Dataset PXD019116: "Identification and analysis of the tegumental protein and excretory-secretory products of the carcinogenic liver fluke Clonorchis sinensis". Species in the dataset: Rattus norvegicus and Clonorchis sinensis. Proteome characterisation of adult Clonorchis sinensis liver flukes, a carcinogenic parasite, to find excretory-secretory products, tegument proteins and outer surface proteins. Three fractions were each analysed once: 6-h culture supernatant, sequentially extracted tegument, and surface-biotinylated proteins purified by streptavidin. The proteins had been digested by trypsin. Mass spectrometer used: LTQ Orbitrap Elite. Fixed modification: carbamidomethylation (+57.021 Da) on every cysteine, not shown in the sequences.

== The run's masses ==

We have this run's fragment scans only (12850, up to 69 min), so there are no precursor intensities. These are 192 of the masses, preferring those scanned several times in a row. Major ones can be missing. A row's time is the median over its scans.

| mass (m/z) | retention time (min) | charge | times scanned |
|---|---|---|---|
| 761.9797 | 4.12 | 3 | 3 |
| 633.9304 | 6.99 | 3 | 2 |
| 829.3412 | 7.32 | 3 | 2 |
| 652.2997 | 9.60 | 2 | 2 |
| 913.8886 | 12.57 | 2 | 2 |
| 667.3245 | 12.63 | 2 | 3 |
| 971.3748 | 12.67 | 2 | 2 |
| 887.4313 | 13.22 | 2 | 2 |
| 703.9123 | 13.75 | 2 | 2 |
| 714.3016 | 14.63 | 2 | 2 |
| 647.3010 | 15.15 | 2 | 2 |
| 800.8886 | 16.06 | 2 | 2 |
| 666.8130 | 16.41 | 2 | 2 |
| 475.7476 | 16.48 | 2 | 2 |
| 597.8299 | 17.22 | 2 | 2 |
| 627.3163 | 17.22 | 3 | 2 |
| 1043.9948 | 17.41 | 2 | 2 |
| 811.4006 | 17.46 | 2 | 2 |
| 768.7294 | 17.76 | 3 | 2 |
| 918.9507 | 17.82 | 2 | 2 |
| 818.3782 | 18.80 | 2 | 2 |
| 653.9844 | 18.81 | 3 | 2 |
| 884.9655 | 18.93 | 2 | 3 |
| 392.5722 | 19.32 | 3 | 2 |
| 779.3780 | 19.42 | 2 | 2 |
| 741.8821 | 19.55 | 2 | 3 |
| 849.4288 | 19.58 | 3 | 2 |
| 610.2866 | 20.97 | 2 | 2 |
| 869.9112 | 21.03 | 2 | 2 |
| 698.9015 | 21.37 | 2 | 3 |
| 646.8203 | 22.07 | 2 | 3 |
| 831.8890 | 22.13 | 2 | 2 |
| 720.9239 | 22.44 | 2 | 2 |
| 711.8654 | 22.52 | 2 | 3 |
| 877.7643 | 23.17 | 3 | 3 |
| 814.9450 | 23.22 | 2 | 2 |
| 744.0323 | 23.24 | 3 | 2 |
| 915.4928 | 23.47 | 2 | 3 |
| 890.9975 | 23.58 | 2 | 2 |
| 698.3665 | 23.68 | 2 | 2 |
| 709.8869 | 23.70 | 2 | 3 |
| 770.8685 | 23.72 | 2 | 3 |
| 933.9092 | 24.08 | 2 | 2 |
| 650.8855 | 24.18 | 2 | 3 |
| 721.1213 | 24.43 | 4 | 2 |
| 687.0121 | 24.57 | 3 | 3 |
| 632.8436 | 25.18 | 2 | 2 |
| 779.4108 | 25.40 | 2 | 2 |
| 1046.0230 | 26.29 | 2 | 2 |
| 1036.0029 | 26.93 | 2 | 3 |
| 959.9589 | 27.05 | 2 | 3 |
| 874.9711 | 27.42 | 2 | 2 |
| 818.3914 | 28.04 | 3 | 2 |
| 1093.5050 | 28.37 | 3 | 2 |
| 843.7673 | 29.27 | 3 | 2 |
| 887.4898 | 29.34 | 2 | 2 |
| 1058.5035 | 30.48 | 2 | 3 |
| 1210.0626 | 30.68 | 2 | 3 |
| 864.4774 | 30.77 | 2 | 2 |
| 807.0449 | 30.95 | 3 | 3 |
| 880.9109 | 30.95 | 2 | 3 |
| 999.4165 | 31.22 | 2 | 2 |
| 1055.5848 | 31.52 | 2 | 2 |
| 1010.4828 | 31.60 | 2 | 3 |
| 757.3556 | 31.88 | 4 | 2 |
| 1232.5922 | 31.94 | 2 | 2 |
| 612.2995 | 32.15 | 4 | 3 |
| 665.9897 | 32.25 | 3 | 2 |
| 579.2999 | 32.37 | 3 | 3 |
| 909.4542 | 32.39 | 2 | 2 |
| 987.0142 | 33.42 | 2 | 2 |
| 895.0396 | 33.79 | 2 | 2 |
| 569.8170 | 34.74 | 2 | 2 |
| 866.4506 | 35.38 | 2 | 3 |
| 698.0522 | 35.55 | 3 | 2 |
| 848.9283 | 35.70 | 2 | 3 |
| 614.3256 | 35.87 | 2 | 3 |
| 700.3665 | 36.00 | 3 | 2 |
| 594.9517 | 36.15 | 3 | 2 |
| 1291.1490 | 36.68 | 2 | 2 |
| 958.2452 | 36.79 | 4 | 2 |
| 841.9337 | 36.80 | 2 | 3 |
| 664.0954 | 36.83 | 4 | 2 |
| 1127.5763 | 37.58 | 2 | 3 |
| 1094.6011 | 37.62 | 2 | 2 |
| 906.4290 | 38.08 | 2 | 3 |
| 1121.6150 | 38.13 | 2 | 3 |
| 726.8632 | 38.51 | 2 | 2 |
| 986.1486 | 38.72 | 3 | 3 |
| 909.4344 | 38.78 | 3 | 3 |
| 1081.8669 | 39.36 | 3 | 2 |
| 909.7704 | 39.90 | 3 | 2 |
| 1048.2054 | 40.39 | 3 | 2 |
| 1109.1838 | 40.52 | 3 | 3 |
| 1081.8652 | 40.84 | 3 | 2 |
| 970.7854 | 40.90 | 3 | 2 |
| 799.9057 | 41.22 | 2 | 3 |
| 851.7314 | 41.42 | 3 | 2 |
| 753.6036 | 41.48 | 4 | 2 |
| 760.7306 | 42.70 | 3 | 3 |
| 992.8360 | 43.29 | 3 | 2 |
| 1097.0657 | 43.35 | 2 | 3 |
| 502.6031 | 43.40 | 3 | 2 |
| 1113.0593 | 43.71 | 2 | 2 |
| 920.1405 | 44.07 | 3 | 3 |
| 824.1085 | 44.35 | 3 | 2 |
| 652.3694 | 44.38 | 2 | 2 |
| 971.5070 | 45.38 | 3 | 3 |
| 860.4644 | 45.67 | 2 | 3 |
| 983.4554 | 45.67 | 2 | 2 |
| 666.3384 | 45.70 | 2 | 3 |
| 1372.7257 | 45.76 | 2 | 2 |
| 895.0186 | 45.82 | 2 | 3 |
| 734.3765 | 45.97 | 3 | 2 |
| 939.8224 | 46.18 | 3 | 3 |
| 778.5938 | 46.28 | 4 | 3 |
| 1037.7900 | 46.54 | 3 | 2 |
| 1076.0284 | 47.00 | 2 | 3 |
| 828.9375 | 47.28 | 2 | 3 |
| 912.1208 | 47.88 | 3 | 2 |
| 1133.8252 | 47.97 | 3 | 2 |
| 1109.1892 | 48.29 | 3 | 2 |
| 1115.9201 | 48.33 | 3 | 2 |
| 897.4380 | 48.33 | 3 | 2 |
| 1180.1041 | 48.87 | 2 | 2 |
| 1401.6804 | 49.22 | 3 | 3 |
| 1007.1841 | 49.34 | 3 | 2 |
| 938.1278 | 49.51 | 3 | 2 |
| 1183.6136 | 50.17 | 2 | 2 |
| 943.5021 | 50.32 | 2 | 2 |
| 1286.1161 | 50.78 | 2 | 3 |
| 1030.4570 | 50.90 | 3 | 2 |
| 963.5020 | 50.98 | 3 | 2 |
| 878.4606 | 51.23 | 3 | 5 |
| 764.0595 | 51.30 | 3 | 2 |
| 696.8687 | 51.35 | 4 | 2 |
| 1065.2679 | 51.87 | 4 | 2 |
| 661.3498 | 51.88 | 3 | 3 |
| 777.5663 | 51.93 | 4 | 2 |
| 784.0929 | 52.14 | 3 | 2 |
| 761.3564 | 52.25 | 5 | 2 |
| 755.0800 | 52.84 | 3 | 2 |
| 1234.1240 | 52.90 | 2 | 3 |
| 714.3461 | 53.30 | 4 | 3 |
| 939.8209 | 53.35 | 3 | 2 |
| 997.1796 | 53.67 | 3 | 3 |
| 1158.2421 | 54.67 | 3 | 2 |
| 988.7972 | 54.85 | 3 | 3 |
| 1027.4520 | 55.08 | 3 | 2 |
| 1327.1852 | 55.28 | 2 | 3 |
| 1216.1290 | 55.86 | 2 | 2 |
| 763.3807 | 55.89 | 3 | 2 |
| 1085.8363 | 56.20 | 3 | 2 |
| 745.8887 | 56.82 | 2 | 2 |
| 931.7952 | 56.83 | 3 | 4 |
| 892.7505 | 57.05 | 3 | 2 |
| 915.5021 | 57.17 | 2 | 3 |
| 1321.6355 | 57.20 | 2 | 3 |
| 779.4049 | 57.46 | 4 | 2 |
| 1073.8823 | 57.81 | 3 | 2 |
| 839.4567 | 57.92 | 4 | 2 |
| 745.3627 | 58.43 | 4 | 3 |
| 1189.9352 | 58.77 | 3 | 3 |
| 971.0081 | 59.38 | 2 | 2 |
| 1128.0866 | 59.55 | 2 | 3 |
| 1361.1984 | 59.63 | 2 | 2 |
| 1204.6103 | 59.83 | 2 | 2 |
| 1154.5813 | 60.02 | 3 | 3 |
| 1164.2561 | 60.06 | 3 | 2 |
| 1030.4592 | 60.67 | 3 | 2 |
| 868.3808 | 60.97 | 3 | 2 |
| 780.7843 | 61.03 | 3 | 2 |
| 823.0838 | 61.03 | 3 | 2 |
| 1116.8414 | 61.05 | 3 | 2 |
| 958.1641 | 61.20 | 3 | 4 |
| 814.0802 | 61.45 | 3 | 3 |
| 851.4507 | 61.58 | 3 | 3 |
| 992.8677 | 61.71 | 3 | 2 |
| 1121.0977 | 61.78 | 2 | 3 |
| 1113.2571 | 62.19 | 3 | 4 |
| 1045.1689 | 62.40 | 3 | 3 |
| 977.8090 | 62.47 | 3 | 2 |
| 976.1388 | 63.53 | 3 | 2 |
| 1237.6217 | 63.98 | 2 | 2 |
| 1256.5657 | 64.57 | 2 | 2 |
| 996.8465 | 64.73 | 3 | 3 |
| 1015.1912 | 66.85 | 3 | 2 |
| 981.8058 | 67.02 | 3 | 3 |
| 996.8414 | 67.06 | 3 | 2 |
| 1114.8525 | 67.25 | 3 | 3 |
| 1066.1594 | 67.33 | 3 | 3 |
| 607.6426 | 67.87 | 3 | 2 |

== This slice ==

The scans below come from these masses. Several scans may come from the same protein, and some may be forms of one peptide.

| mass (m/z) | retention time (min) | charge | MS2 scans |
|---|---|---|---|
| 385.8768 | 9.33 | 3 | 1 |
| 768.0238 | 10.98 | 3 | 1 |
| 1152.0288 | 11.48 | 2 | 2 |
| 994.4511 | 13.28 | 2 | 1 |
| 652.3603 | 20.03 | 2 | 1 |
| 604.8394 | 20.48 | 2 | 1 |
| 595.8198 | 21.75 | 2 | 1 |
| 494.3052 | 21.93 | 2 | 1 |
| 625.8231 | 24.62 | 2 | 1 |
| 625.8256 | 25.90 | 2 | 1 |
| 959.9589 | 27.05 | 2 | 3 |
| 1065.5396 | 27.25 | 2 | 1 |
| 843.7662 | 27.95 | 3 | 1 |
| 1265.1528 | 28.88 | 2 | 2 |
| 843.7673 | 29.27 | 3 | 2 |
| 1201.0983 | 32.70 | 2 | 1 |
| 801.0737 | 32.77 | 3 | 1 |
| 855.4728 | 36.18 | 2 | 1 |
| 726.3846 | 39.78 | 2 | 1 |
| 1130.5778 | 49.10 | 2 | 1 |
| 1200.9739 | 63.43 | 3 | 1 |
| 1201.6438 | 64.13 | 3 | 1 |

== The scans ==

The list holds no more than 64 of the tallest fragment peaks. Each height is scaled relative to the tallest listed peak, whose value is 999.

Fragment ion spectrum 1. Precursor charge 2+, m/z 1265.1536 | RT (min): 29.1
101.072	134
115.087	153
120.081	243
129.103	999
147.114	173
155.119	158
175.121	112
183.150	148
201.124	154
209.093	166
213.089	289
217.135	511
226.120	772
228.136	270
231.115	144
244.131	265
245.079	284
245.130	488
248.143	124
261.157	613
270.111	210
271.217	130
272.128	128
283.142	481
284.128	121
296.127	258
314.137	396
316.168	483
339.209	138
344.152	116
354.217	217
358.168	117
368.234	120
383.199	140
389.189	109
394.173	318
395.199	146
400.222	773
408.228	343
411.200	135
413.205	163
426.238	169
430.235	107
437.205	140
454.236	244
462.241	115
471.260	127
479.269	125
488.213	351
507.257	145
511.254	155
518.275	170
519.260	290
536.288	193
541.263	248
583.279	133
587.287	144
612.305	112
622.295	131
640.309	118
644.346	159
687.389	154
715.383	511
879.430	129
Top candidate: KVGDPFAPDTVQGPQIDEVQFNK
Estimated probability: 90%
Source protein: Retinal dehydrogenase 1 (CLF_103565, G7Y9X8)
Identified fragments: 101.072 = immonium Q; 120.081 = immonium F; 129.103 = y1-18; 147.114 = y1; 244.131 = y2-17; 261.157 = y2; 270.111 = int GDP; 272.128 = int VGD; 283.142 = int QGP; 284.128 = int APD; 296.127 = int PDT-18; 314.137 = int PDT; 316.168 = int PFA; 383.199 = b4-17; 400.222 = b4; 408.228 = y3; 411.200 = int QGPQ; 413.205 = int PDTV; 454.236 = int PQID; 479.269 = b5-18; 518.275 = y4-18; 519.260 = y4-17; 536.288 = y4; 541.263 = int PDTVQ; 583.279 = int PQIDE; 644.346 = b6; 687.389 = a7; 715.383 = b7; 879.430 = y7

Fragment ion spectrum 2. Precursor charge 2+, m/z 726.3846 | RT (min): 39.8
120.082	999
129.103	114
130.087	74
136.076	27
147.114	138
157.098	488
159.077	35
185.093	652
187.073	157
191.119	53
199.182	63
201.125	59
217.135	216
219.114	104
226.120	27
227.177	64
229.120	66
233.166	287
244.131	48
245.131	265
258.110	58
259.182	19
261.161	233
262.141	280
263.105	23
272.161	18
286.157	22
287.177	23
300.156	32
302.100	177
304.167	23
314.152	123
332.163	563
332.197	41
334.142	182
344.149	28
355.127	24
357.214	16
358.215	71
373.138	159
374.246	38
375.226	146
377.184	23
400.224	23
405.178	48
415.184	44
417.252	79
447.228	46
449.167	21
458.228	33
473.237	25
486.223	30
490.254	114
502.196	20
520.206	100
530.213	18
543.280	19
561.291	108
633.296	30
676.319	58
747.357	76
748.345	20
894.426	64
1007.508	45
Top candidate: SPFIIFADADLDK
Estimated probability: 99%
Source protein: Retinal dehydrogenase 1 (CLF_103565, G7Y9X8)
Identified fragments: 120.082 = immonium F; 129.103 = y1-18; 130.087 = y1-17; 147.114 = y1; 157.098 = a2; 159.077 = int AD-28; 185.093 = b2; 187.073 = int AD; 191.119 = int FA-28; 199.182 = int II-28; 201.125 = int DL-28; 217.135 = int PF-28; 219.114 = int FA; 227.177 = int II; 229.120 = int DL; 233.166 = int FI-28; 244.131 = y2-18; 245.131 = int PF; 258.110 = int ADA; 261.161 = int FI; 262.141 = y2; 300.156 = int ADL; 302.100 = int DAD; 304.167 = a3; 314.152 = b3-18; 332.163 = b3; 332.197 = int IFA; 334.142 = int FAD; 344.149 = int DLD; 357.214 = y3-18; 358.215 = int PFI; 373.138 = int ADAD; 374.246 = int FII; 375.226 = y3; 405.178 = int FADA; 415.184 = int DADL; 447.228 = int IFAD; 490.254 = y4; 543.280 = y5-18; 561.291 = y5; 676.319 = y6; 747.357 = y7; 894.426 = y8; 1007.508 = y9

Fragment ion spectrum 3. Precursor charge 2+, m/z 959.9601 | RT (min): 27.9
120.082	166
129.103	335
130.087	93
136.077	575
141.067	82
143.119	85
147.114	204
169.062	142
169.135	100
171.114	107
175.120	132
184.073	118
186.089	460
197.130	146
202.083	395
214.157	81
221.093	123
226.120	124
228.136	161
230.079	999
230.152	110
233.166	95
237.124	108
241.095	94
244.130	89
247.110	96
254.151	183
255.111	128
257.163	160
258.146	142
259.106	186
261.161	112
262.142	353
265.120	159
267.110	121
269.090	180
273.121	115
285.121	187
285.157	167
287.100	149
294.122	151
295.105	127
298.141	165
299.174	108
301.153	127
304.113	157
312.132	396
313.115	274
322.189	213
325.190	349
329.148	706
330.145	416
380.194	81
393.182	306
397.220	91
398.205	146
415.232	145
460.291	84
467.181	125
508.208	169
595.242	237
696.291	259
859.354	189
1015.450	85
Top candidate: ANSGIYGLGAGVYTSDMDK
Estimated probability: 99%
Source protein: Retinal dehydrogenase 1 (CLF_103565, G7Y9X8)
Identified fragments: 129.103 = y1-18; 130.087 = y1-17; 136.077 = immonium Y; 147.114 = y1; 169.062 = b2-17; 186.089 = b2; 228.136 = int GLG; 241.095 = int NSG-18; 244.130 = y2-18; 255.111 = b3-18; 258.146 = int SGI; 259.106 = int NSG; 262.142 = y2; 273.121 = b3; 285.157 = int GAGV; 299.174 = int GLGA; 312.132 = b4-18; 313.115 = b4-17; 330.145 = b4; 393.182 = y3; 467.181 = int YTSD; 508.208 = y4; 595.242 = y5; 696.291 = y6; 859.354 = y7; 1015.450 = y9

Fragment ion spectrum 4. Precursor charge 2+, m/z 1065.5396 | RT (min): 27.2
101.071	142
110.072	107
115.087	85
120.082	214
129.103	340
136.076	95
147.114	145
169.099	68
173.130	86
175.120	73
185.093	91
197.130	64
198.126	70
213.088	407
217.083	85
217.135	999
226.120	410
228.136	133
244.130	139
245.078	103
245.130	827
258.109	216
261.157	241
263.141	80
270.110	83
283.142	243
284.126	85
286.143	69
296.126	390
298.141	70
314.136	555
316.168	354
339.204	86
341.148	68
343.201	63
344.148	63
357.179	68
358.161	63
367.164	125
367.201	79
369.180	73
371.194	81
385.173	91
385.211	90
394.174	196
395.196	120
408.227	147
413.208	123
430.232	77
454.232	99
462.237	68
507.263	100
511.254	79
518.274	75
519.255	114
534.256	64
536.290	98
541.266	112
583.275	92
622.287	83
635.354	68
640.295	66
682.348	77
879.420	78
Compared with scan 1, the neutral mass is about 399.23 Da lighter. Shared peaks include scan 1's y1, y2, y3, y4 and y7.
Top candidate: PFAPDTVQGPQIDEVQFNK
Estimated probability: 90%
Source protein: Retinal dehydrogenase 1 (CLF_103565, G7Y9X8)
Identified fragments: 101.071 = immonium Q; 120.082 = immonium F; 129.103 = y1-18; 147.114 = y1; 217.135 = a2; 244.130 = y2-17; 245.130 = b2; 261.157 = y2; 283.142 = int QGP; 284.126 = int APD; 296.126 = int PDT-18; 314.136 = int PDT; 316.168 = b3; 339.204 = int PQI; 344.148 = int DEV; 357.179 = int QID; 358.161 = int IDE; 385.173 = int APDT; 408.227 = y3; 413.208 = int PDTV; 454.232 = int PQID; 518.274 = y4-18; 519.255 = y4-17; 536.290 = y4; 541.266 = int PDTVQ; 583.275 = int PQIDE; 635.354 = y5; 682.348 = int PQIDEV; 879.420 = y7

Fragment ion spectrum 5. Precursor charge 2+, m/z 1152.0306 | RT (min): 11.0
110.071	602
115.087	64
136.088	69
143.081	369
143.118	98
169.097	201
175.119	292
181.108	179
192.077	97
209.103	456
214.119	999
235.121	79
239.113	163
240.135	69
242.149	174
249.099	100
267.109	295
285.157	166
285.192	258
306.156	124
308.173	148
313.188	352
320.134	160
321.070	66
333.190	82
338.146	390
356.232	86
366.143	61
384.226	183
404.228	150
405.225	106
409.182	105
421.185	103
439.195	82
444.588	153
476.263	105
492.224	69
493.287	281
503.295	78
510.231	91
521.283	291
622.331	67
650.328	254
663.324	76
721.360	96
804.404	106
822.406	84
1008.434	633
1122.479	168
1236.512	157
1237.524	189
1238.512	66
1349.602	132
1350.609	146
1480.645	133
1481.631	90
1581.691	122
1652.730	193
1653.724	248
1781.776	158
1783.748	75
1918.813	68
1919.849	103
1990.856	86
Top candidate: AAAVAHEATMINNGQCCVAGTR picked at isotope +1
Estimated probability: 99%
Source protein: Retinal dehydrogenase 1 (CLF_103565, G7Y9X8)
Identified fragments: 110.071 = immonium H; 115.087 = a2; 143.081 = b2; 175.119 = y1; 181.108 = int AH-28; 209.103 = int AH; 214.119 = b3; 239.113 = int HE-28; 242.149 = int AAV; 249.099 = int HE-18; 267.109 = int HE; 285.192 = a4; 308.173 = int VAH; 313.188 = b4; 320.134 = int AHE-18; 321.070 = int CC; 333.190 = y3; 338.146 = int AHE; 356.232 = a5; 384.226 = b5; 404.228 = y4; 409.182 = int AHEA; 439.195 = int HEAT; 493.287 = a6; 503.295 = y5; 521.283 = b6; 622.331 = a7; 650.328 = b7; 663.324 = y6; 721.360 = b8; 804.404 = b9-18; 822.406 = b9; 1008.434 = y9; 1122.479 = y10; 1236.512 = y11; 1237.524 = y11 13C; 1349.602 = y12; 1350.609 = y12 13C; 1480.645 = y13; 1581.691 = y14; 1652.730 = y15; 1653.724 = y15 13C; 1781.776 = y16; 1918.813 = y17

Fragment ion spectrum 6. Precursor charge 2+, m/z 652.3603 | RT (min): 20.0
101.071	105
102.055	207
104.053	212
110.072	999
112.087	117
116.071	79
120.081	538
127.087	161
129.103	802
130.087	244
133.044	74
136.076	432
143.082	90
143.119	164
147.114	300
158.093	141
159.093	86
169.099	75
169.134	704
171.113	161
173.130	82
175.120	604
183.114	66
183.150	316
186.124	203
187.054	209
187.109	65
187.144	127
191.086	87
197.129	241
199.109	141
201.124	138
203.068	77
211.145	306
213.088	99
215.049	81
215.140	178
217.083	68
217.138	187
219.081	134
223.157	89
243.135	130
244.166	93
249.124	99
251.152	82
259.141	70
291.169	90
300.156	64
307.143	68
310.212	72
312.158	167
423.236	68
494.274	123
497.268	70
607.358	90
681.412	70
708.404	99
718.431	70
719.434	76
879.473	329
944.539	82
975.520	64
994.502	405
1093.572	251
Top candidate: LPVDGNTIAFTR
Estimated probability: 99%
Source protein: Retinal dehydrogenase 1 (CLF_103565, G7Y9X8)
Identified fragments: 112.087 = immonium R-17; 120.081 = immonium F; 158.093 = y1-17; 175.120 = y1; 183.150 = a2; 211.145 = b2; 259.141 = y2-17; 310.212 = b3; 312.158 = int PVD; 423.236 = y3; 494.274 = y4; 607.358 = y5; 708.404 = y6; 879.473 = y8; 994.502 = y9; 1093.572 = y10

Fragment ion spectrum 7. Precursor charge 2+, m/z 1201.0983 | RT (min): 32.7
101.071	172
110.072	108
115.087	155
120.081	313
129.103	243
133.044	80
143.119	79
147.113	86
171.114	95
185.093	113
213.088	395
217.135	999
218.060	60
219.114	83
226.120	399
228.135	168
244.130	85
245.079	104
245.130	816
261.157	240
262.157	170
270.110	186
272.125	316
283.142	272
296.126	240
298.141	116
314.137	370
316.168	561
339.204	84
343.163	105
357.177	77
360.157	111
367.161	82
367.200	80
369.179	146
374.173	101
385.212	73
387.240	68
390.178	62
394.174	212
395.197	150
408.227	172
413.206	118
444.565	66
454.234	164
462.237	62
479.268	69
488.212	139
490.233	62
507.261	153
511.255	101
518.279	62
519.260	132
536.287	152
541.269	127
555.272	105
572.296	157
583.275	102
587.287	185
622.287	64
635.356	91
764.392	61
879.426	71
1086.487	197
Against scan 1, the neutral mass is about 128.11 Da lighter. The peaks in common include scan 1's y1, y2, y3, y4 and y7. Shifted by that mass: scan 1's b7 to 587.287 (b6 here).
Top candidate: VGDPFAPDTVQGPQIDEVQFNK
Estimated probability: 90%
Source protein: Retinal dehydrogenase 1 (CLF_103565, G7Y9X8)
Identified fragments: 101.071 = immonium Q; 120.081 = immonium F; 129.103 = a2; 147.113 = y1; 244.130 = a3; 261.157 = y2; 270.110 = int GDP; 272.125 = b3; 283.142 = int QGP; 296.126 = int PDT-18; 314.137 = int PDT; 316.168 = int PFA; 339.204 = int PQI; 357.177 = int QID; 360.157 = int DPF; 369.179 = b4; 390.178 = int QFN; 408.227 = y3; 413.206 = int PDTV; 454.234 = int PQID; 518.279 = y4-18; 519.260 = y4-17; 536.287 = y4; 541.269 = int PDTVQ; 583.275 = int PQIDE; 587.287 = b6; 635.356 = y5; 764.392 = y6; 879.426 = y7

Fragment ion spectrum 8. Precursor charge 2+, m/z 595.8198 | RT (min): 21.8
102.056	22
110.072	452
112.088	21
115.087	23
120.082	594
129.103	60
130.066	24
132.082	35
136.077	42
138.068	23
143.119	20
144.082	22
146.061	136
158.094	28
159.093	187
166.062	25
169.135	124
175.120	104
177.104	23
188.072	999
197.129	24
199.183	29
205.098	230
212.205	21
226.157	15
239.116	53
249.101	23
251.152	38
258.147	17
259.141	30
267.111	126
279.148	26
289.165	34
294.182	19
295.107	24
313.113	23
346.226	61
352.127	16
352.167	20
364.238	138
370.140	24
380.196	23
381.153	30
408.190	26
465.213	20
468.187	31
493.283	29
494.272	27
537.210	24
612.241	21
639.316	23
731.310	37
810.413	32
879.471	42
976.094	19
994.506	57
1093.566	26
Against scan 6, the neutral mass is about 113.08 Da lighter. Recurring here: that scan's y1, y4, y8, y9 and y10. Shifted by that mass: scan 6's b3 to 197.129 (b2 here).
Top candidate: PVDGNTIAFTR
Estimated probability: 80%
Lower-ranked matches: another sequence or form 20%
Source protein: Retinal dehydrogenase 1 (CLF_103565, G7Y9X8), if the peptide is right
Identified fragments: 112.088 = immonium R-17; 120.082 = immonium F; 158.094 = y1-17; 169.135 = a2; 175.120 = y1; 197.129 = b2; 259.141 = y2-17; 465.213 = b5-18; 494.272 = y4; 879.471 = y8; 994.506 = y9; 1093.566 = y10

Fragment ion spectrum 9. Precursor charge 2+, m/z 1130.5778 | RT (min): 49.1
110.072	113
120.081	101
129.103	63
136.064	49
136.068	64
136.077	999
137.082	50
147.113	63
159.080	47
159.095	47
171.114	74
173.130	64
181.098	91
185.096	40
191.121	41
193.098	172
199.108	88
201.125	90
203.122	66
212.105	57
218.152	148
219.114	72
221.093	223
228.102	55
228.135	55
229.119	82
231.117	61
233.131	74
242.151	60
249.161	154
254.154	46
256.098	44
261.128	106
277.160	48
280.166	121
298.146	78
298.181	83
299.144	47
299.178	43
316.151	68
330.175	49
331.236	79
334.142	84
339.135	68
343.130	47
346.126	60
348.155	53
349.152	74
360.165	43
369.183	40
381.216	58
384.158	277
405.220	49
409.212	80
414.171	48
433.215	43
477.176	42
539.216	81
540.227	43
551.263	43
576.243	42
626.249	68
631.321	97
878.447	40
Top candidate: no peptide assigned

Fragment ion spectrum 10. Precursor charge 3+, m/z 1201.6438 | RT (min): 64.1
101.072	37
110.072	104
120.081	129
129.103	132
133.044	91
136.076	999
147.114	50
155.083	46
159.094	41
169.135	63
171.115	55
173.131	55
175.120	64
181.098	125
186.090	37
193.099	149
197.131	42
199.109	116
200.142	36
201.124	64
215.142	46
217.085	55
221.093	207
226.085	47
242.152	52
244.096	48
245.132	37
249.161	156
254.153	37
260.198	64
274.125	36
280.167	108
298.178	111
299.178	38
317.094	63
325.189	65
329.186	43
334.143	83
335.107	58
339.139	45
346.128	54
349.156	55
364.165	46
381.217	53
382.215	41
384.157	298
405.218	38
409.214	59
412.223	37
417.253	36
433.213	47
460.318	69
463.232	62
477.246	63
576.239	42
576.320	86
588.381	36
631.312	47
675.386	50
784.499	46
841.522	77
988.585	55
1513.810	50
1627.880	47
Top candidate: GYYIQPTVFADVTDEMVIAKEEIFGPVQSILK picked at isotope +2
Estimated probability: 85%
Lower-ranked matches: another sequence or form 15%
Source protein: Retinal dehydrogenase 1 (CLF_103565, G7Y9X8)
Identified fragments: 101.072 = immonium Q; 120.081 = immonium F; 129.103 = y1-18; 136.076 = immonium Y; 147.114 = y1; 155.083 = int GP; 169.135 = int PV-28; 171.115 = int PT-28; 173.131 = int TV-28; 181.098 = int PT-18; 193.099 = a2; 197.131 = int PV; 199.109 = int PT; 200.142 = int AK; 201.124 = int TV; 217.085 = int TD; 221.093 = b2; 242.152 = int IQ; 254.153 = int GPV; 260.198 = y2; 280.167 = int PTV-18; 298.178 = int PTV; 325.189 = int PVQ; 329.186 = int AKE; 334.143 = int FAD; 346.128 = int TDE; 382.215 = int GPVQ; 384.157 = b3; 405.218 = int YIQ; 412.223 = int PVQS; 433.213 = int VFAD; 460.318 = y4; 588.381 = y5; 631.312 = int PTVFAD; 784.499 = y7; 841.522 = y8; 988.585 = y9

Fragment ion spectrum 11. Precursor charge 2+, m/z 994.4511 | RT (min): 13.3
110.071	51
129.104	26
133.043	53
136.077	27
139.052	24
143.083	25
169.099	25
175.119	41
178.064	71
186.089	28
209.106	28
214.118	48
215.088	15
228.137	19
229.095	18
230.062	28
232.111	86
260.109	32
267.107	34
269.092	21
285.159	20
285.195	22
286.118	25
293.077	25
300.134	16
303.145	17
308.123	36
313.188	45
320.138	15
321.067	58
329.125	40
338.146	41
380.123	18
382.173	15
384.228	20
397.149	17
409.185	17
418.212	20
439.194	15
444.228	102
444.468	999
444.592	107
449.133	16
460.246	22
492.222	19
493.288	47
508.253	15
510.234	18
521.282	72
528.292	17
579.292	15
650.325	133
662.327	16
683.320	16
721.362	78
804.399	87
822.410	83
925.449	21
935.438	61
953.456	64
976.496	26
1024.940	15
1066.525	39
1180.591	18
Top candidate: AAAVAHEATMINNGQCCVA
Estimated probability: 99%
Source protein: Retinal dehydrogenase 1 (CLF_103565, G7Y9X8)
Identified fragments: 110.071 = immonium H; 133.043 = immonium C(cam); 143.083 = b2; 214.118 = b3; 313.188 = b4; 338.146 = int AHE; 384.228 = b5; 409.185 = int AHEA; 439.194 = int HEAT; 493.288 = a6; 521.282 = b6; 650.325 = b7; 721.362 = b8; 804.399 = b9-18; 822.410 = b9; 925.449 = a10; 935.438 = b10-18; 953.456 = b10; 1066.525 = b11; 1180.591 = b12

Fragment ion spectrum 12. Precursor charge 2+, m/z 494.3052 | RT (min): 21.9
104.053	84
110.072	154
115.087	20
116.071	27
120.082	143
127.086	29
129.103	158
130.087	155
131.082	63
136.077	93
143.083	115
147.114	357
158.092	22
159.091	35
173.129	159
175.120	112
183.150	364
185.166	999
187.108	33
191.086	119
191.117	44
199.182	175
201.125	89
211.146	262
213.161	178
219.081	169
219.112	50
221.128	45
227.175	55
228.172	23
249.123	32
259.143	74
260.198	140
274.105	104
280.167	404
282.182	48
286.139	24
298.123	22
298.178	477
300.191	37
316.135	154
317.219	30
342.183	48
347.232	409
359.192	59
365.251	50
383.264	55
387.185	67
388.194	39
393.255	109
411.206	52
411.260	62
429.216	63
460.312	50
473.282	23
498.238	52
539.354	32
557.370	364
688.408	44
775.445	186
Top candidate: VISMPISIK
Estimated probability: 50%
Lower-ranked matches: VISMPISLK 50%
The I/L forms fit the peaks equally well.
Source protein: Retinal dehydrogenase 1 (CLF_103565, G7Y9X8)
Identified fragments for the first candidate: 104.053 = immonium M; 129.103 = y1-18; 130.087 = y1-17; 147.114 = y1; 173.129 = int IS-28; 183.150 = int PI-28; 185.166 = a2; 191.086 = int SM-28; 201.125 = int IS; 211.146 = int PI; 213.161 = b2; 219.081 = int SM; 260.198 = y2; 280.167 = int PIS-18; 282.182 = b3-18; 298.123 = int SMP-18; 298.178 = int PIS; 300.191 = b3; 316.135 = int SMP; 347.232 = y3; 411.260 = int PISI; 460.312 = y4; 539.354 = y5-18; 557.370 = y5; 688.408 = y6; 775.445 = y7

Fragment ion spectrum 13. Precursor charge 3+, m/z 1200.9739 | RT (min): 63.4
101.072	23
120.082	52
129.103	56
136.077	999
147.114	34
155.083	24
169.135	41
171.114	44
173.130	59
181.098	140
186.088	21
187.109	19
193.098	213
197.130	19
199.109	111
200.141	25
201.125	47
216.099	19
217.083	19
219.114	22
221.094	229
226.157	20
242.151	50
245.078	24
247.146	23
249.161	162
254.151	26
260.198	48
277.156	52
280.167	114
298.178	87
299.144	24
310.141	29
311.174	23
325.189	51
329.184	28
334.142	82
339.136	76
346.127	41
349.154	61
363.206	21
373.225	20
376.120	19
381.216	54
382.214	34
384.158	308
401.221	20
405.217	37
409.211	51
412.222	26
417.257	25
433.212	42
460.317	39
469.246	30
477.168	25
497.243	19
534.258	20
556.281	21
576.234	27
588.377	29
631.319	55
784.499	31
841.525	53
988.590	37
Top candidate: GYYIQPTVFADVTDEMVIAKEEIFGPVQSILK
Estimated probability: 90%
Source protein: Retinal dehydrogenase 1 (CLF_103565, G7Y9X8)
Identified fragments: 101.072 = immonium Q; 120.082 = immonium F; 129.103 = y1-18; 136.077 = immonium Y; 147.114 = y1; 155.083 = int GP; 169.135 = int PV-28; 171.114 = int PT-28; 173.130 = int TV-28; 181.098 = int PT-18; 193.098 = a2; 197.130 = int PV; 199.109 = int PT; 200.141 = int AK; 201.125 = int TV; 216.099 = int QS; 217.083 = int TD; 219.114 = int FA; 221.094 = b2; 242.151 = int IQ; 245.078 = int DE; 247.146 = int VF; 249.161 = int YI-28; 254.151 = int GPV; 260.198 = y2; 277.156 = int YI; 280.167 = int PTV-18; 298.178 = int PTV; 311.174 = int AKE-18; 325.189 = int PVQ; 329.184 = int AKE; 334.142 = int FAD; 346.127 = int TDE; 376.120 = int DEM; 382.214 = int GPVQ; 384.158 = b3; 401.221 = int FGPV; 405.217 = int YIQ; 412.222 = int PVQS; 433.212 = int VFAD; 460.317 = y4; 469.246 = a4; 477.168 = int TDEM; 497.243 = b4; 588.377 = y5; 784.499 = y7; 841.525 = y8; 988.590 = y9

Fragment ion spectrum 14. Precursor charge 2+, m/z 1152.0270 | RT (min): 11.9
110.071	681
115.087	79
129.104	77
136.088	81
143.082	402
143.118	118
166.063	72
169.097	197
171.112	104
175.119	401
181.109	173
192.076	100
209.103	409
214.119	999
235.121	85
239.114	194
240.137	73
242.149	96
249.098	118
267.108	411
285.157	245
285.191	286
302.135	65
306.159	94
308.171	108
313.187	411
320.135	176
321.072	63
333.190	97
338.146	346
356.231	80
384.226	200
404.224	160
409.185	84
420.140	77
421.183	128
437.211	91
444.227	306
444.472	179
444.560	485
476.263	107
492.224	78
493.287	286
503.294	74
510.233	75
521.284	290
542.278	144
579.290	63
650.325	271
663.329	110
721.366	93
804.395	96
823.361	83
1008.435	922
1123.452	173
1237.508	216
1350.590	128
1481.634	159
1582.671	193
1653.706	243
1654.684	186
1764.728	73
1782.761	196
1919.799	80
Compared with scan 11, this peptide measures about 315.15 Da heavier. Shared peaks include that scan's b2, b3, b4, b5, b6, b7 and b8.
Top candidate: AAAVAHEATMINN(+0.98)GQCCVAGTR
Estimated probability: 99%
Source protein: Retinal dehydrogenase 1 (CLF_103565, G7Y9X8)
Identified fragments: 110.071 = immonium H; 115.087 = a2; 143.082 = b2; 143.118 = int AV-28; 171.112 = int AV; 175.119 = y1; 181.109 = int AH-28; 209.103 = int AH; 214.119 = b3; 239.114 = int HE-28; 242.149 = int AAV; 249.098 = int HE-18; 267.108 = int HE; 285.191 = a4; 302.135 = int EAT; 308.171 = int VAH; 313.187 = b4; 320.135 = int AHE-18; 333.190 = y3; 338.146 = int AHE; 356.231 = a5; 384.226 = b5; 404.224 = y4; 409.185 = int AHEA; 420.140 = int CCV; 437.211 = int VAHE; 493.287 = a6; 503.294 = y5; 521.284 = b6; 650.325 = b7; 663.329 = y6; 721.366 = b8; 804.395 = b9-18; 823.361 = y7; 1008.435 = y9; 1123.452 = y10; 1237.508 = y11; 1350.590 = y12; 1481.634 = y13; 1582.671 = y14; 1653.706 = y15; 1764.728 = y16-18; 1782.761 = y16; 1919.799 = y17

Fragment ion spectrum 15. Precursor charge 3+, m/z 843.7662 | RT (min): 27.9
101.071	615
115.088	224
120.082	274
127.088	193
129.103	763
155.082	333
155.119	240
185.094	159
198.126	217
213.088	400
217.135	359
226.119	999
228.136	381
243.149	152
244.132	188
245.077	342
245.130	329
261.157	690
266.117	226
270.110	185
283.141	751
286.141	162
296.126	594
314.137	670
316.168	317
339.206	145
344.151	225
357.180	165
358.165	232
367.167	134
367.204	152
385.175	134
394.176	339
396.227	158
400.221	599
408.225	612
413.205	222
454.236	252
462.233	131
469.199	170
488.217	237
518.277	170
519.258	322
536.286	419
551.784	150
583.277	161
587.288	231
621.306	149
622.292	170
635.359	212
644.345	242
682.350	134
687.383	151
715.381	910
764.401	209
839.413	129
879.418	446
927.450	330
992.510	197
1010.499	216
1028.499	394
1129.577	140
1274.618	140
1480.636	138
Same neutral mass as scan 1, at another charge. Shared peaks include scan 1's b4, b6, b7, y2, y3, y4 and y7.
Top candidate: KVGDPFAPDTVQGPQIDEVQFNK
Estimated probability: 99%
Source protein: Retinal dehydrogenase 1 (CLF_103565, G7Y9X8)
Identified fragments: 101.071 = immonium Q; 120.082 = immonium F; 129.103 = y1-18; 243.149 = y2-18; 244.132 = y2-17; 261.157 = y2; 270.110 = int GDP; 283.141 = int QGP; 296.126 = int PDT-18; 314.137 = int PDT; 316.168 = int PFA; 339.206 = int PQI; 357.180 = int QID; 358.165 = int IDE; 385.175 = int APDT; 396.227 = int GPQI; 400.221 = b4; 408.225 = y3; 413.205 = int PDTV; 518.277 = y4-18; 519.258 = y4-17; 536.286 = y4; 551.784 = y9-18(2+); 583.277 = int PQIDE; 635.359 = y5; 644.345 = b6; 687.383 = a7; 715.381 = b7; 764.401 = y6; 879.418 = y7; 927.450 = b9; 992.510 = y8; 1010.499 = b10-18; 1028.499 = b10

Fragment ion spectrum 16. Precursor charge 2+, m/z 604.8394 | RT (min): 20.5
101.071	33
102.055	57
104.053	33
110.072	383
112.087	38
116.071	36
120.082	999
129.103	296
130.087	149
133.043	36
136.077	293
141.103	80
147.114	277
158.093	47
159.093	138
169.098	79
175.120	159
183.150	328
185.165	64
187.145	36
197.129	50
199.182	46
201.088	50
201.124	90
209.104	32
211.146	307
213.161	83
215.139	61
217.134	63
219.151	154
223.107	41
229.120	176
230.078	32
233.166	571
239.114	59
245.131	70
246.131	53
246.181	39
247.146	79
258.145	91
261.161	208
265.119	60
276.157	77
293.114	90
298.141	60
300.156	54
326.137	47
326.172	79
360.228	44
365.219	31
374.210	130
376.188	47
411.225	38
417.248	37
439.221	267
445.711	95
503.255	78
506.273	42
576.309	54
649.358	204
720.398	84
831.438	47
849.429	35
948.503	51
Top candidate: IFVEAPIYEK
Estimated probability: 99%
Source protein: Retinal dehydrogenase 1 (CLF_103565, G7Y9X8)
Identified fragments: 102.055 = immonium E; 120.082 = immonium F; 129.103 = y1-18; 130.087 = y1-17; 136.077 = immonium Y; 141.103 = int AP-28; 147.114 = y1; 169.098 = int AP; 183.150 = int PI-28; 201.088 = int EA; 201.124 = int VE-28; 211.146 = int PI; 219.151 = int FV-28; 229.120 = int VE; 233.166 = a2; 247.146 = int FV; 258.145 = y2-18; 261.161 = b2; 265.119 = int YE-28; 276.157 = y2; 293.114 = int YE; 298.141 = int EAP; 300.156 = int VEA; 360.228 = b3; 374.210 = int PIY; 376.188 = int FVE; 411.225 = int EAPI; 439.221 = y3; 503.255 = int PIYE; 649.358 = y5; 720.398 = y6; 831.438 = y7-18; 849.429 = y7; 948.503 = y8

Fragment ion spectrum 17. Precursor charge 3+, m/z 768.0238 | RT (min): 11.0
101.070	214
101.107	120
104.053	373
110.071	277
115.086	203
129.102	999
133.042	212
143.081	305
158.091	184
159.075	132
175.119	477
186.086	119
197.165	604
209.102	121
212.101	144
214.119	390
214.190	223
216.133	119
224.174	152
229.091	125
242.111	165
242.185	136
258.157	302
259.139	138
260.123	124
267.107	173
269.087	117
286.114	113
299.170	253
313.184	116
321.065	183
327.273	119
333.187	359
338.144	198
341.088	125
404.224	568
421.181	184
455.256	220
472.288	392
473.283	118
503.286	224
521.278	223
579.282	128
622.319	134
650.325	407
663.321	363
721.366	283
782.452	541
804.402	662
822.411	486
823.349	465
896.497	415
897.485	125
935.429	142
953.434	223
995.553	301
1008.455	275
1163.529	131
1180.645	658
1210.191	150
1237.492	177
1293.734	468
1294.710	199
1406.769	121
Relative to scan 14, the neutral mass is about 0.99 Da lighter. Shared peaks include that scan's b8, y1, y3, y4, y5, y6, y7 and y9.
Top candidate: AAAVAHEATMINNGQCCVAGTR
Estimated probability: 99%
Source protein: Retinal dehydrogenase 1 (CLF_103565, G7Y9X8)
Identified fragments: 101.070 = immonium Q; 104.053 = immonium M; 110.071 = immonium H; 115.086 = a2; 133.042 = immonium C(cam); 143.081 = b2; 158.091 = y1-17; 159.075 = int GT; 175.119 = y1; 186.086 = int GQ; 209.102 = int AH; 214.119 = b3; 229.091 = int NN; 258.157 = y2-18; 259.139 = y2-17; 267.107 = int HE; 286.114 = int NNG; 313.184 = b4; 321.065 = int CC; 333.187 = y3; 338.144 = int AHE; 404.224 = y4; 503.286 = y5; 521.278 = b6; 650.325 = b7; 663.321 = y6; 721.366 = b8; 804.402 = b9-18; 822.411 = b9; 823.349 = y7; 935.429 = b10-18; 953.434 = b10; 1008.455 = y9; 1163.529 = b12-17

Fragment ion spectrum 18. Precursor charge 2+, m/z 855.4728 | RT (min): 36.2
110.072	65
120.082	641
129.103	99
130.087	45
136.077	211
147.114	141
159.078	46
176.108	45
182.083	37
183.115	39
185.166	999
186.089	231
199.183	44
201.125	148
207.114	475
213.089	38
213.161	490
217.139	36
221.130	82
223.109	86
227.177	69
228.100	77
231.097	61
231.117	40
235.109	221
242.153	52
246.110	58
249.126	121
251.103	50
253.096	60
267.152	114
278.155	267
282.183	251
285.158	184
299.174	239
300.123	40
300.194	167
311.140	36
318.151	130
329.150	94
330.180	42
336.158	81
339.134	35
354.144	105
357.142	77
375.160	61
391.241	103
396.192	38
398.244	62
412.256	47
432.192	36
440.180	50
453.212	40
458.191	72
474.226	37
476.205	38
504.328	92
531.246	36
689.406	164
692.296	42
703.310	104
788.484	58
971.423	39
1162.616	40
Top candidate: VISFTGSTEVGQLIMK
Estimated probability: 99%
Source protein: Retinal dehydrogenase 1 (CLF_103565, G7Y9X8)
Identified fragments: 120.082 = immonium F; 129.103 = y1-18; 130.087 = y1-17; 147.114 = y1; 159.078 = int TG; 183.115 = int IS-18; 185.166 = a2; 186.089 = int GQ; 199.183 = int LI-28; 201.125 = int IS; 207.114 = int SF-28; 213.089 = int TE-18; 213.161 = b2; 221.130 = int FT-28; 227.177 = int LI; 228.100 = int TGS-18; 231.097 = int TE; 231.117 = int FT-18; 235.109 = int SF; 242.153 = int QL; 246.110 = int TGS; 249.126 = int FT; 278.155 = y2; 282.183 = b3-18; 285.158 = int VGQ; 299.174 = int GQL; 300.194 = b3; 336.158 = int SFT; 391.241 = y3; 398.244 = int VGQL; 412.256 = int GQLI; 504.328 = y4; 689.406 = y6; 1162.616 = y11

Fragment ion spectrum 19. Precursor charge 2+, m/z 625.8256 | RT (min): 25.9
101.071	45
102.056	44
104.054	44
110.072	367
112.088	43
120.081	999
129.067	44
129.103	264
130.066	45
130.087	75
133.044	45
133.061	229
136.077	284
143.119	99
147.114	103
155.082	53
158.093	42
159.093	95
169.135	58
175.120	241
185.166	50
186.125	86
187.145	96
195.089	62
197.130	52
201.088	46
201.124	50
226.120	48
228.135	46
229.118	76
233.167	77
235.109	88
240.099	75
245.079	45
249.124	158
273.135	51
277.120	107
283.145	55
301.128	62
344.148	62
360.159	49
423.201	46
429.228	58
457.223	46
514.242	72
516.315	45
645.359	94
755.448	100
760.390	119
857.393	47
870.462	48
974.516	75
Top candidate: FETIDEVIER
Estimated probability: 99%
Source protein: Retinal dehydrogenase 1 (CLF_103565, G7Y9X8)
Identified fragments: 102.056 = immonium E; 112.088 = immonium R-17; 120.081 = immonium F; 158.093 = y1-17; 175.120 = y1; 249.124 = a2; 277.120 = b2; 344.148 = int DEV; 360.159 = b3-18; 516.315 = y4; 645.359 = y5; 760.390 = y6; 974.516 = y8

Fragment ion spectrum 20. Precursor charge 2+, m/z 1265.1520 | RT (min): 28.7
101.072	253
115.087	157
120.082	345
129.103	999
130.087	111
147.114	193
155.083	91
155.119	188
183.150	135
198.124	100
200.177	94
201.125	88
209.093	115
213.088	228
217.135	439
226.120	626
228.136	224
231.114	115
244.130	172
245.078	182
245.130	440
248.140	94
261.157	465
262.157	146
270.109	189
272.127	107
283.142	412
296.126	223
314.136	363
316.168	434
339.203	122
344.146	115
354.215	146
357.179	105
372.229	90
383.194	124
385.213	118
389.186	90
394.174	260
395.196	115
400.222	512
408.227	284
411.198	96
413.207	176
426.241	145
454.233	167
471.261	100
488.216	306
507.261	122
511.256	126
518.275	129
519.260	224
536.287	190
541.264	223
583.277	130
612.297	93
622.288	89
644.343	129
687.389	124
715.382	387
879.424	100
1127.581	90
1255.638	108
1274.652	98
Same precursor as scan 1 and at about the same time. Shared peaks include that scan's b4, b6, b7, y1, y2, y3, y4 and y7.
Top candidate: KVGDPFAPDTVQGPQIDEVQFNK
Estimated probability: 90%
Source protein: Retinal dehydrogenase 1 (CLF_103565, G7Y9X8)
Identified fragments: 101.072 = immonium Q; 120.082 = immonium F; 129.103 = y1-18; 130.087 = y1-17; 147.114 = y1; 200.177 = a2; 244.130 = y2-17; 261.157 = y2; 270.109 = int GDP; 272.127 = int VGD; 283.142 = int QGP; 296.126 = int PDT-18; 314.136 = int PDT; 316.168 = int PFA; 339.203 = int PQI; 344.146 = int DEV; 357.179 = int QID; 372.229 = a4; 383.194 = b4-17; 400.222 = b4; 408.227 = y3; 411.198 = int QGPQ; 413.207 = int PDTV; 454.233 = int PQID; 518.275 = y4-18; 519.260 = y4-17; 536.287 = y4; 541.264 = int PDTVQ; 583.277 = int PQIDE; 644.343 = b6; 687.389 = a7; 715.382 = b7; 879.424 = y7; 1127.581 = b11; 1255.638 = b12; 1274.652 = y11

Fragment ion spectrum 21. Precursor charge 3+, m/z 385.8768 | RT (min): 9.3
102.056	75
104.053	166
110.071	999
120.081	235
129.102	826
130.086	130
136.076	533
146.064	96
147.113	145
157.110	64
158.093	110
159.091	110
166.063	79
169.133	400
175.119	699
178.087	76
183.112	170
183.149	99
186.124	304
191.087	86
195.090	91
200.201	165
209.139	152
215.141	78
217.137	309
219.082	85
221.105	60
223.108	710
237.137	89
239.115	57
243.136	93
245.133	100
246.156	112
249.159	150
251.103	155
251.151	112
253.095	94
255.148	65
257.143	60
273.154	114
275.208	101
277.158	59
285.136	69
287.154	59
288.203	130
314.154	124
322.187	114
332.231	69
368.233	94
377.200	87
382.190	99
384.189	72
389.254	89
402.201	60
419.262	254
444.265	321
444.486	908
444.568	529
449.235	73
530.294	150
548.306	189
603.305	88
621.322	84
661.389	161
Top candidate: IMSYIESGKK
Estimated probability: 99%
Source protein: Retinal dehydrogenase 1 (CLF_103565, G7Y9X8)
Identified fragments: 102.056 = immonium E; 104.053 = immonium M; 129.102 = y1-18; 130.086 = y1-17; 136.076 = immonium Y; 147.113 = y1; 217.137 = a2; 245.133 = b2; 275.208 = y2; 314.154 = b3-18; 332.231 = y3; 402.201 = int ESGK; 419.262 = y4; 530.294 = y5-18; 548.306 = y5; 661.389 = y6

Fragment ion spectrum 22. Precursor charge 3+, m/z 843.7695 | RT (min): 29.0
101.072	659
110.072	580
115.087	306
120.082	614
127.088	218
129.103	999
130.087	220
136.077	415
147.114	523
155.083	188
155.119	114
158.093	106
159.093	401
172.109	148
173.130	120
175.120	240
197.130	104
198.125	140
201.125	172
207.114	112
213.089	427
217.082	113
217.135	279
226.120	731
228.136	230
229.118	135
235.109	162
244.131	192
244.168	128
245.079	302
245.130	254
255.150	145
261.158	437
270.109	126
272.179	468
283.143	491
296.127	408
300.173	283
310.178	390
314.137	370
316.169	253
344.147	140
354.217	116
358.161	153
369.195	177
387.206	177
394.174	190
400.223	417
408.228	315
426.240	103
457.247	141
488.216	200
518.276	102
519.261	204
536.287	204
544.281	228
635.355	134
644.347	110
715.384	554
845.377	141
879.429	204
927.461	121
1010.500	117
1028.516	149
The same neutral mass as scan 20, in a different charge state and at about the same time. Shared peaks include scan 20's b4, b6, b7, y1, y2, y3, y4 and y7.
Top candidate: KVGDPFAPDTVQGPQIDEVQFNK
Estimated probability: 99%
Source protein: Retinal dehydrogenase 1 (CLF_103565, G7Y9X8)
Identified fragments: 101.072 = immonium Q; 120.082 = immonium F; 129.103 = y1-18; 130.087 = y1-17; 147.114 = y1; 244.131 = y2-17; 261.158 = y2; 270.109 = int GDP; 283.143 = int QGP; 296.127 = int PDT-18; 314.137 = int PDT; 316.169 = int PFA; 344.147 = int DEV; 400.223 = b4; 408.228 = y3; 518.276 = y4-18; 519.261 = y4-17; 536.287 = y4; 635.355 = y5; 644.347 = b6; 715.384 = b7; 879.429 = y7; 927.461 = b9; 1010.500 = b10-18; 1028.516 = b10

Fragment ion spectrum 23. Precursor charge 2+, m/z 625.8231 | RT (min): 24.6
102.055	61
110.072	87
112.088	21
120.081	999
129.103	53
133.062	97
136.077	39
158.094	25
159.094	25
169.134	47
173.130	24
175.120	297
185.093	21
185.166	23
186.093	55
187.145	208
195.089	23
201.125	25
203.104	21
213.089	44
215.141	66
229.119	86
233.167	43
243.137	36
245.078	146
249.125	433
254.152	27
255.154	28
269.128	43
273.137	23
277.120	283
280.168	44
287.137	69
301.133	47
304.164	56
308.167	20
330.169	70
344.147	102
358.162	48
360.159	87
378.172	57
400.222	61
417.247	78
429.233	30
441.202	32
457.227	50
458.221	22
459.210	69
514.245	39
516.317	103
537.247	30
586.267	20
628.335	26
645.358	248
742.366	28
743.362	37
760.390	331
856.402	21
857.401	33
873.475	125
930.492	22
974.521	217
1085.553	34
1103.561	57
Same precursor as scan 19. Recurring here: that scan's b2, y1, y4, y5, y6 and y8.
Top candidate: FETIDEVIER
Estimated probability: 99%
Source protein: Retinal dehydrogenase 1 (CLF_103565, G7Y9X8)
Identified fragments: 102.055 = immonium E; 112.088 = immonium R-17; 120.081 = immonium F; 158.094 = y1-17; 175.120 = y1; 187.145 = int TI-28; 201.125 = int ID-28; 215.141 = int TI; 229.119 = int ID; 243.137 = int IE; 245.078 = int DE; 249.125 = a2; 277.120 = b2; 287.137 = y2-17; 304.164 = y2; 330.169 = int TID; 344.147 = int DEV; 358.162 = int IDE; 360.159 = b3-18; 378.172 = b3; 400.222 = y3-17; 417.247 = y3; 459.210 = int ETID; 516.317 = y4; 628.335 = y5-17; 645.358 = y5; 742.366 = y6-18; 743.362 = y6-17; 760.390 = y6; 873.475 = y7; 974.521 = y8; 1085.553 = y9-18; 1103.561 = y9

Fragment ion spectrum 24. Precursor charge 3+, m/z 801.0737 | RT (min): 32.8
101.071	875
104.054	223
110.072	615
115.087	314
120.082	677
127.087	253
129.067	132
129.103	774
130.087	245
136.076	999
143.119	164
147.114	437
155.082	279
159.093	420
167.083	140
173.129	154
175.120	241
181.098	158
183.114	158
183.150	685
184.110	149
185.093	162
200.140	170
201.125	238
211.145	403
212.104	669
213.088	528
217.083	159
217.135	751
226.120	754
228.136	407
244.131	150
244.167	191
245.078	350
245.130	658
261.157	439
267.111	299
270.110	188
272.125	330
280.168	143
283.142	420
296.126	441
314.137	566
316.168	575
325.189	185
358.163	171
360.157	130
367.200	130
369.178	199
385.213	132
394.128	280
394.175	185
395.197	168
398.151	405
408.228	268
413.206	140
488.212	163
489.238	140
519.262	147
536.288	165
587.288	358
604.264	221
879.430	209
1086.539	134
Same neutral mass as scan 7, at another charge and at about the same time. The peaks in common include that scan's b3, b4, b6, y1, y2, y3, y4 and y7.
Top candidate: VGDPFAPDTVQGPQIDEVQFNK
Estimated probability: 90%
Source protein: Retinal dehydrogenase 1 (CLF_103565, G7Y9X8)
Identified fragments: 101.071 = immonium Q; 120.082 = immonium F; 129.103 = a2; 130.087 = y1-17; 147.114 = y1; 244.131 = a3; 261.157 = y2; 270.110 = int GDP; 272.125 = b3; 283.142 = int QGP; 296.126 = int PDT-18; 314.137 = int PDT; 316.168 = int PFA; 358.163 = int IDE; 360.157 = int DPF; 369.178 = b4; 408.228 = y3; 413.206 = int PDTV; 519.262 = y4-17; 536.288 = y4; 587.288 = b6; 879.430 = y7

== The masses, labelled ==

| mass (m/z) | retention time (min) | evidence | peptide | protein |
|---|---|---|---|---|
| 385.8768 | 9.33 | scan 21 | IMSYIESGKK | Retinal dehydrogenase 1 (G7Y9X8) |
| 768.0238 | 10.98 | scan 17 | AAAVAHEATMINNGQCCVAGTR | Retinal dehydrogenase 1 (G7Y9X8) |
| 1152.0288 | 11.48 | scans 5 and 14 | AAAVAHEATMINNGQCCVAGTR picked at isotope +1 | Retinal dehydrogenase 1 (G7Y9X8) |
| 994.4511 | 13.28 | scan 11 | AAAVAHEATMINNGQCCVA | Retinal dehydrogenase 1 (G7Y9X8) |
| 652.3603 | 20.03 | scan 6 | LPVDGNTIAFTR | Retinal dehydrogenase 1 (G7Y9X8) |
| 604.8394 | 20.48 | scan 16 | IFVEAPIYEK | Retinal dehydrogenase 1 (G7Y9X8) |
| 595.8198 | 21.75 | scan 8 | PVDGNTIAFTR (uncertain) | Retinal dehydrogenase 1 (G7Y9X8), if the peptide is right |
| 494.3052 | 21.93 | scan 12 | VISMPISIK (I or L uncertain) | Retinal dehydrogenase 1 (G7Y9X8) |
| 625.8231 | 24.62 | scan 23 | FETIDEVIER | Retinal dehydrogenase 1 (G7Y9X8) |
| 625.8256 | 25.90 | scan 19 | FETIDEVIER | Retinal dehydrogenase 1 (G7Y9X8) |
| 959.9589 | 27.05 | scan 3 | ANSGIYGLGAGVYTSDMDK | Retinal dehydrogenase 1 (G7Y9X8) |
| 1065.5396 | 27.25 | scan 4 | PFAPDTVQGPQIDEVQFNK | Retinal dehydrogenase 1 (G7Y9X8) |
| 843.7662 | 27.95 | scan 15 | KVGDPFAPDTVQGPQIDEVQFNK | Retinal dehydrogenase 1 (G7Y9X8) |
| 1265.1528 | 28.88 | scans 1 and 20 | KVGDPFAPDTVQGPQIDEVQFNK | Retinal dehydrogenase 1 (G7Y9X8) |
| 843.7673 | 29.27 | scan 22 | KVGDPFAPDTVQGPQIDEVQFNK | Retinal dehydrogenase 1 (G7Y9X8) |
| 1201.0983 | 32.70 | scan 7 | VGDPFAPDTVQGPQIDEVQFNK | Retinal dehydrogenase 1 (G7Y9X8) |
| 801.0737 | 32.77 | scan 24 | VGDPFAPDTVQGPQIDEVQFNK | Retinal dehydrogenase 1 (G7Y9X8) |
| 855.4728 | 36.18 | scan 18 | VISFTGSTEVGQLIMK | Retinal dehydrogenase 1 (G7Y9X8) |
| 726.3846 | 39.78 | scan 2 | SPFIIFADADLDK | Retinal dehydrogenase 1 (G7Y9X8) |
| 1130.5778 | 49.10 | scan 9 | unknown | - |
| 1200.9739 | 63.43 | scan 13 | GYYIQPTVFADVTDEMVIAKEEIFGPVQSILK | Retinal dehydrogenase 1 (G7Y9X8) |
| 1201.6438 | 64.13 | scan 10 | GYYIQPTVFADVTDEMVIAKEEIFGPVQSILK picked at isotope +2 | Retinal dehydrogenase 1 (G7Y9X8) |

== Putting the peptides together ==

- Scans 1, 2, 3, 4, 5, 6, 7, 10, 11, 12, 13, 14, 15, 16, 17, 18, 19, 20, 21, 22, 23 and 24: 14 peptides of Retinal dehydrogenase 1 (CLF_103565, G7Y9X8). These scans cover residues 133-144, 229-244, 261-305, 318-350, 366-426 and 478-486 of its 488 residues. Scan 8 may belong here too.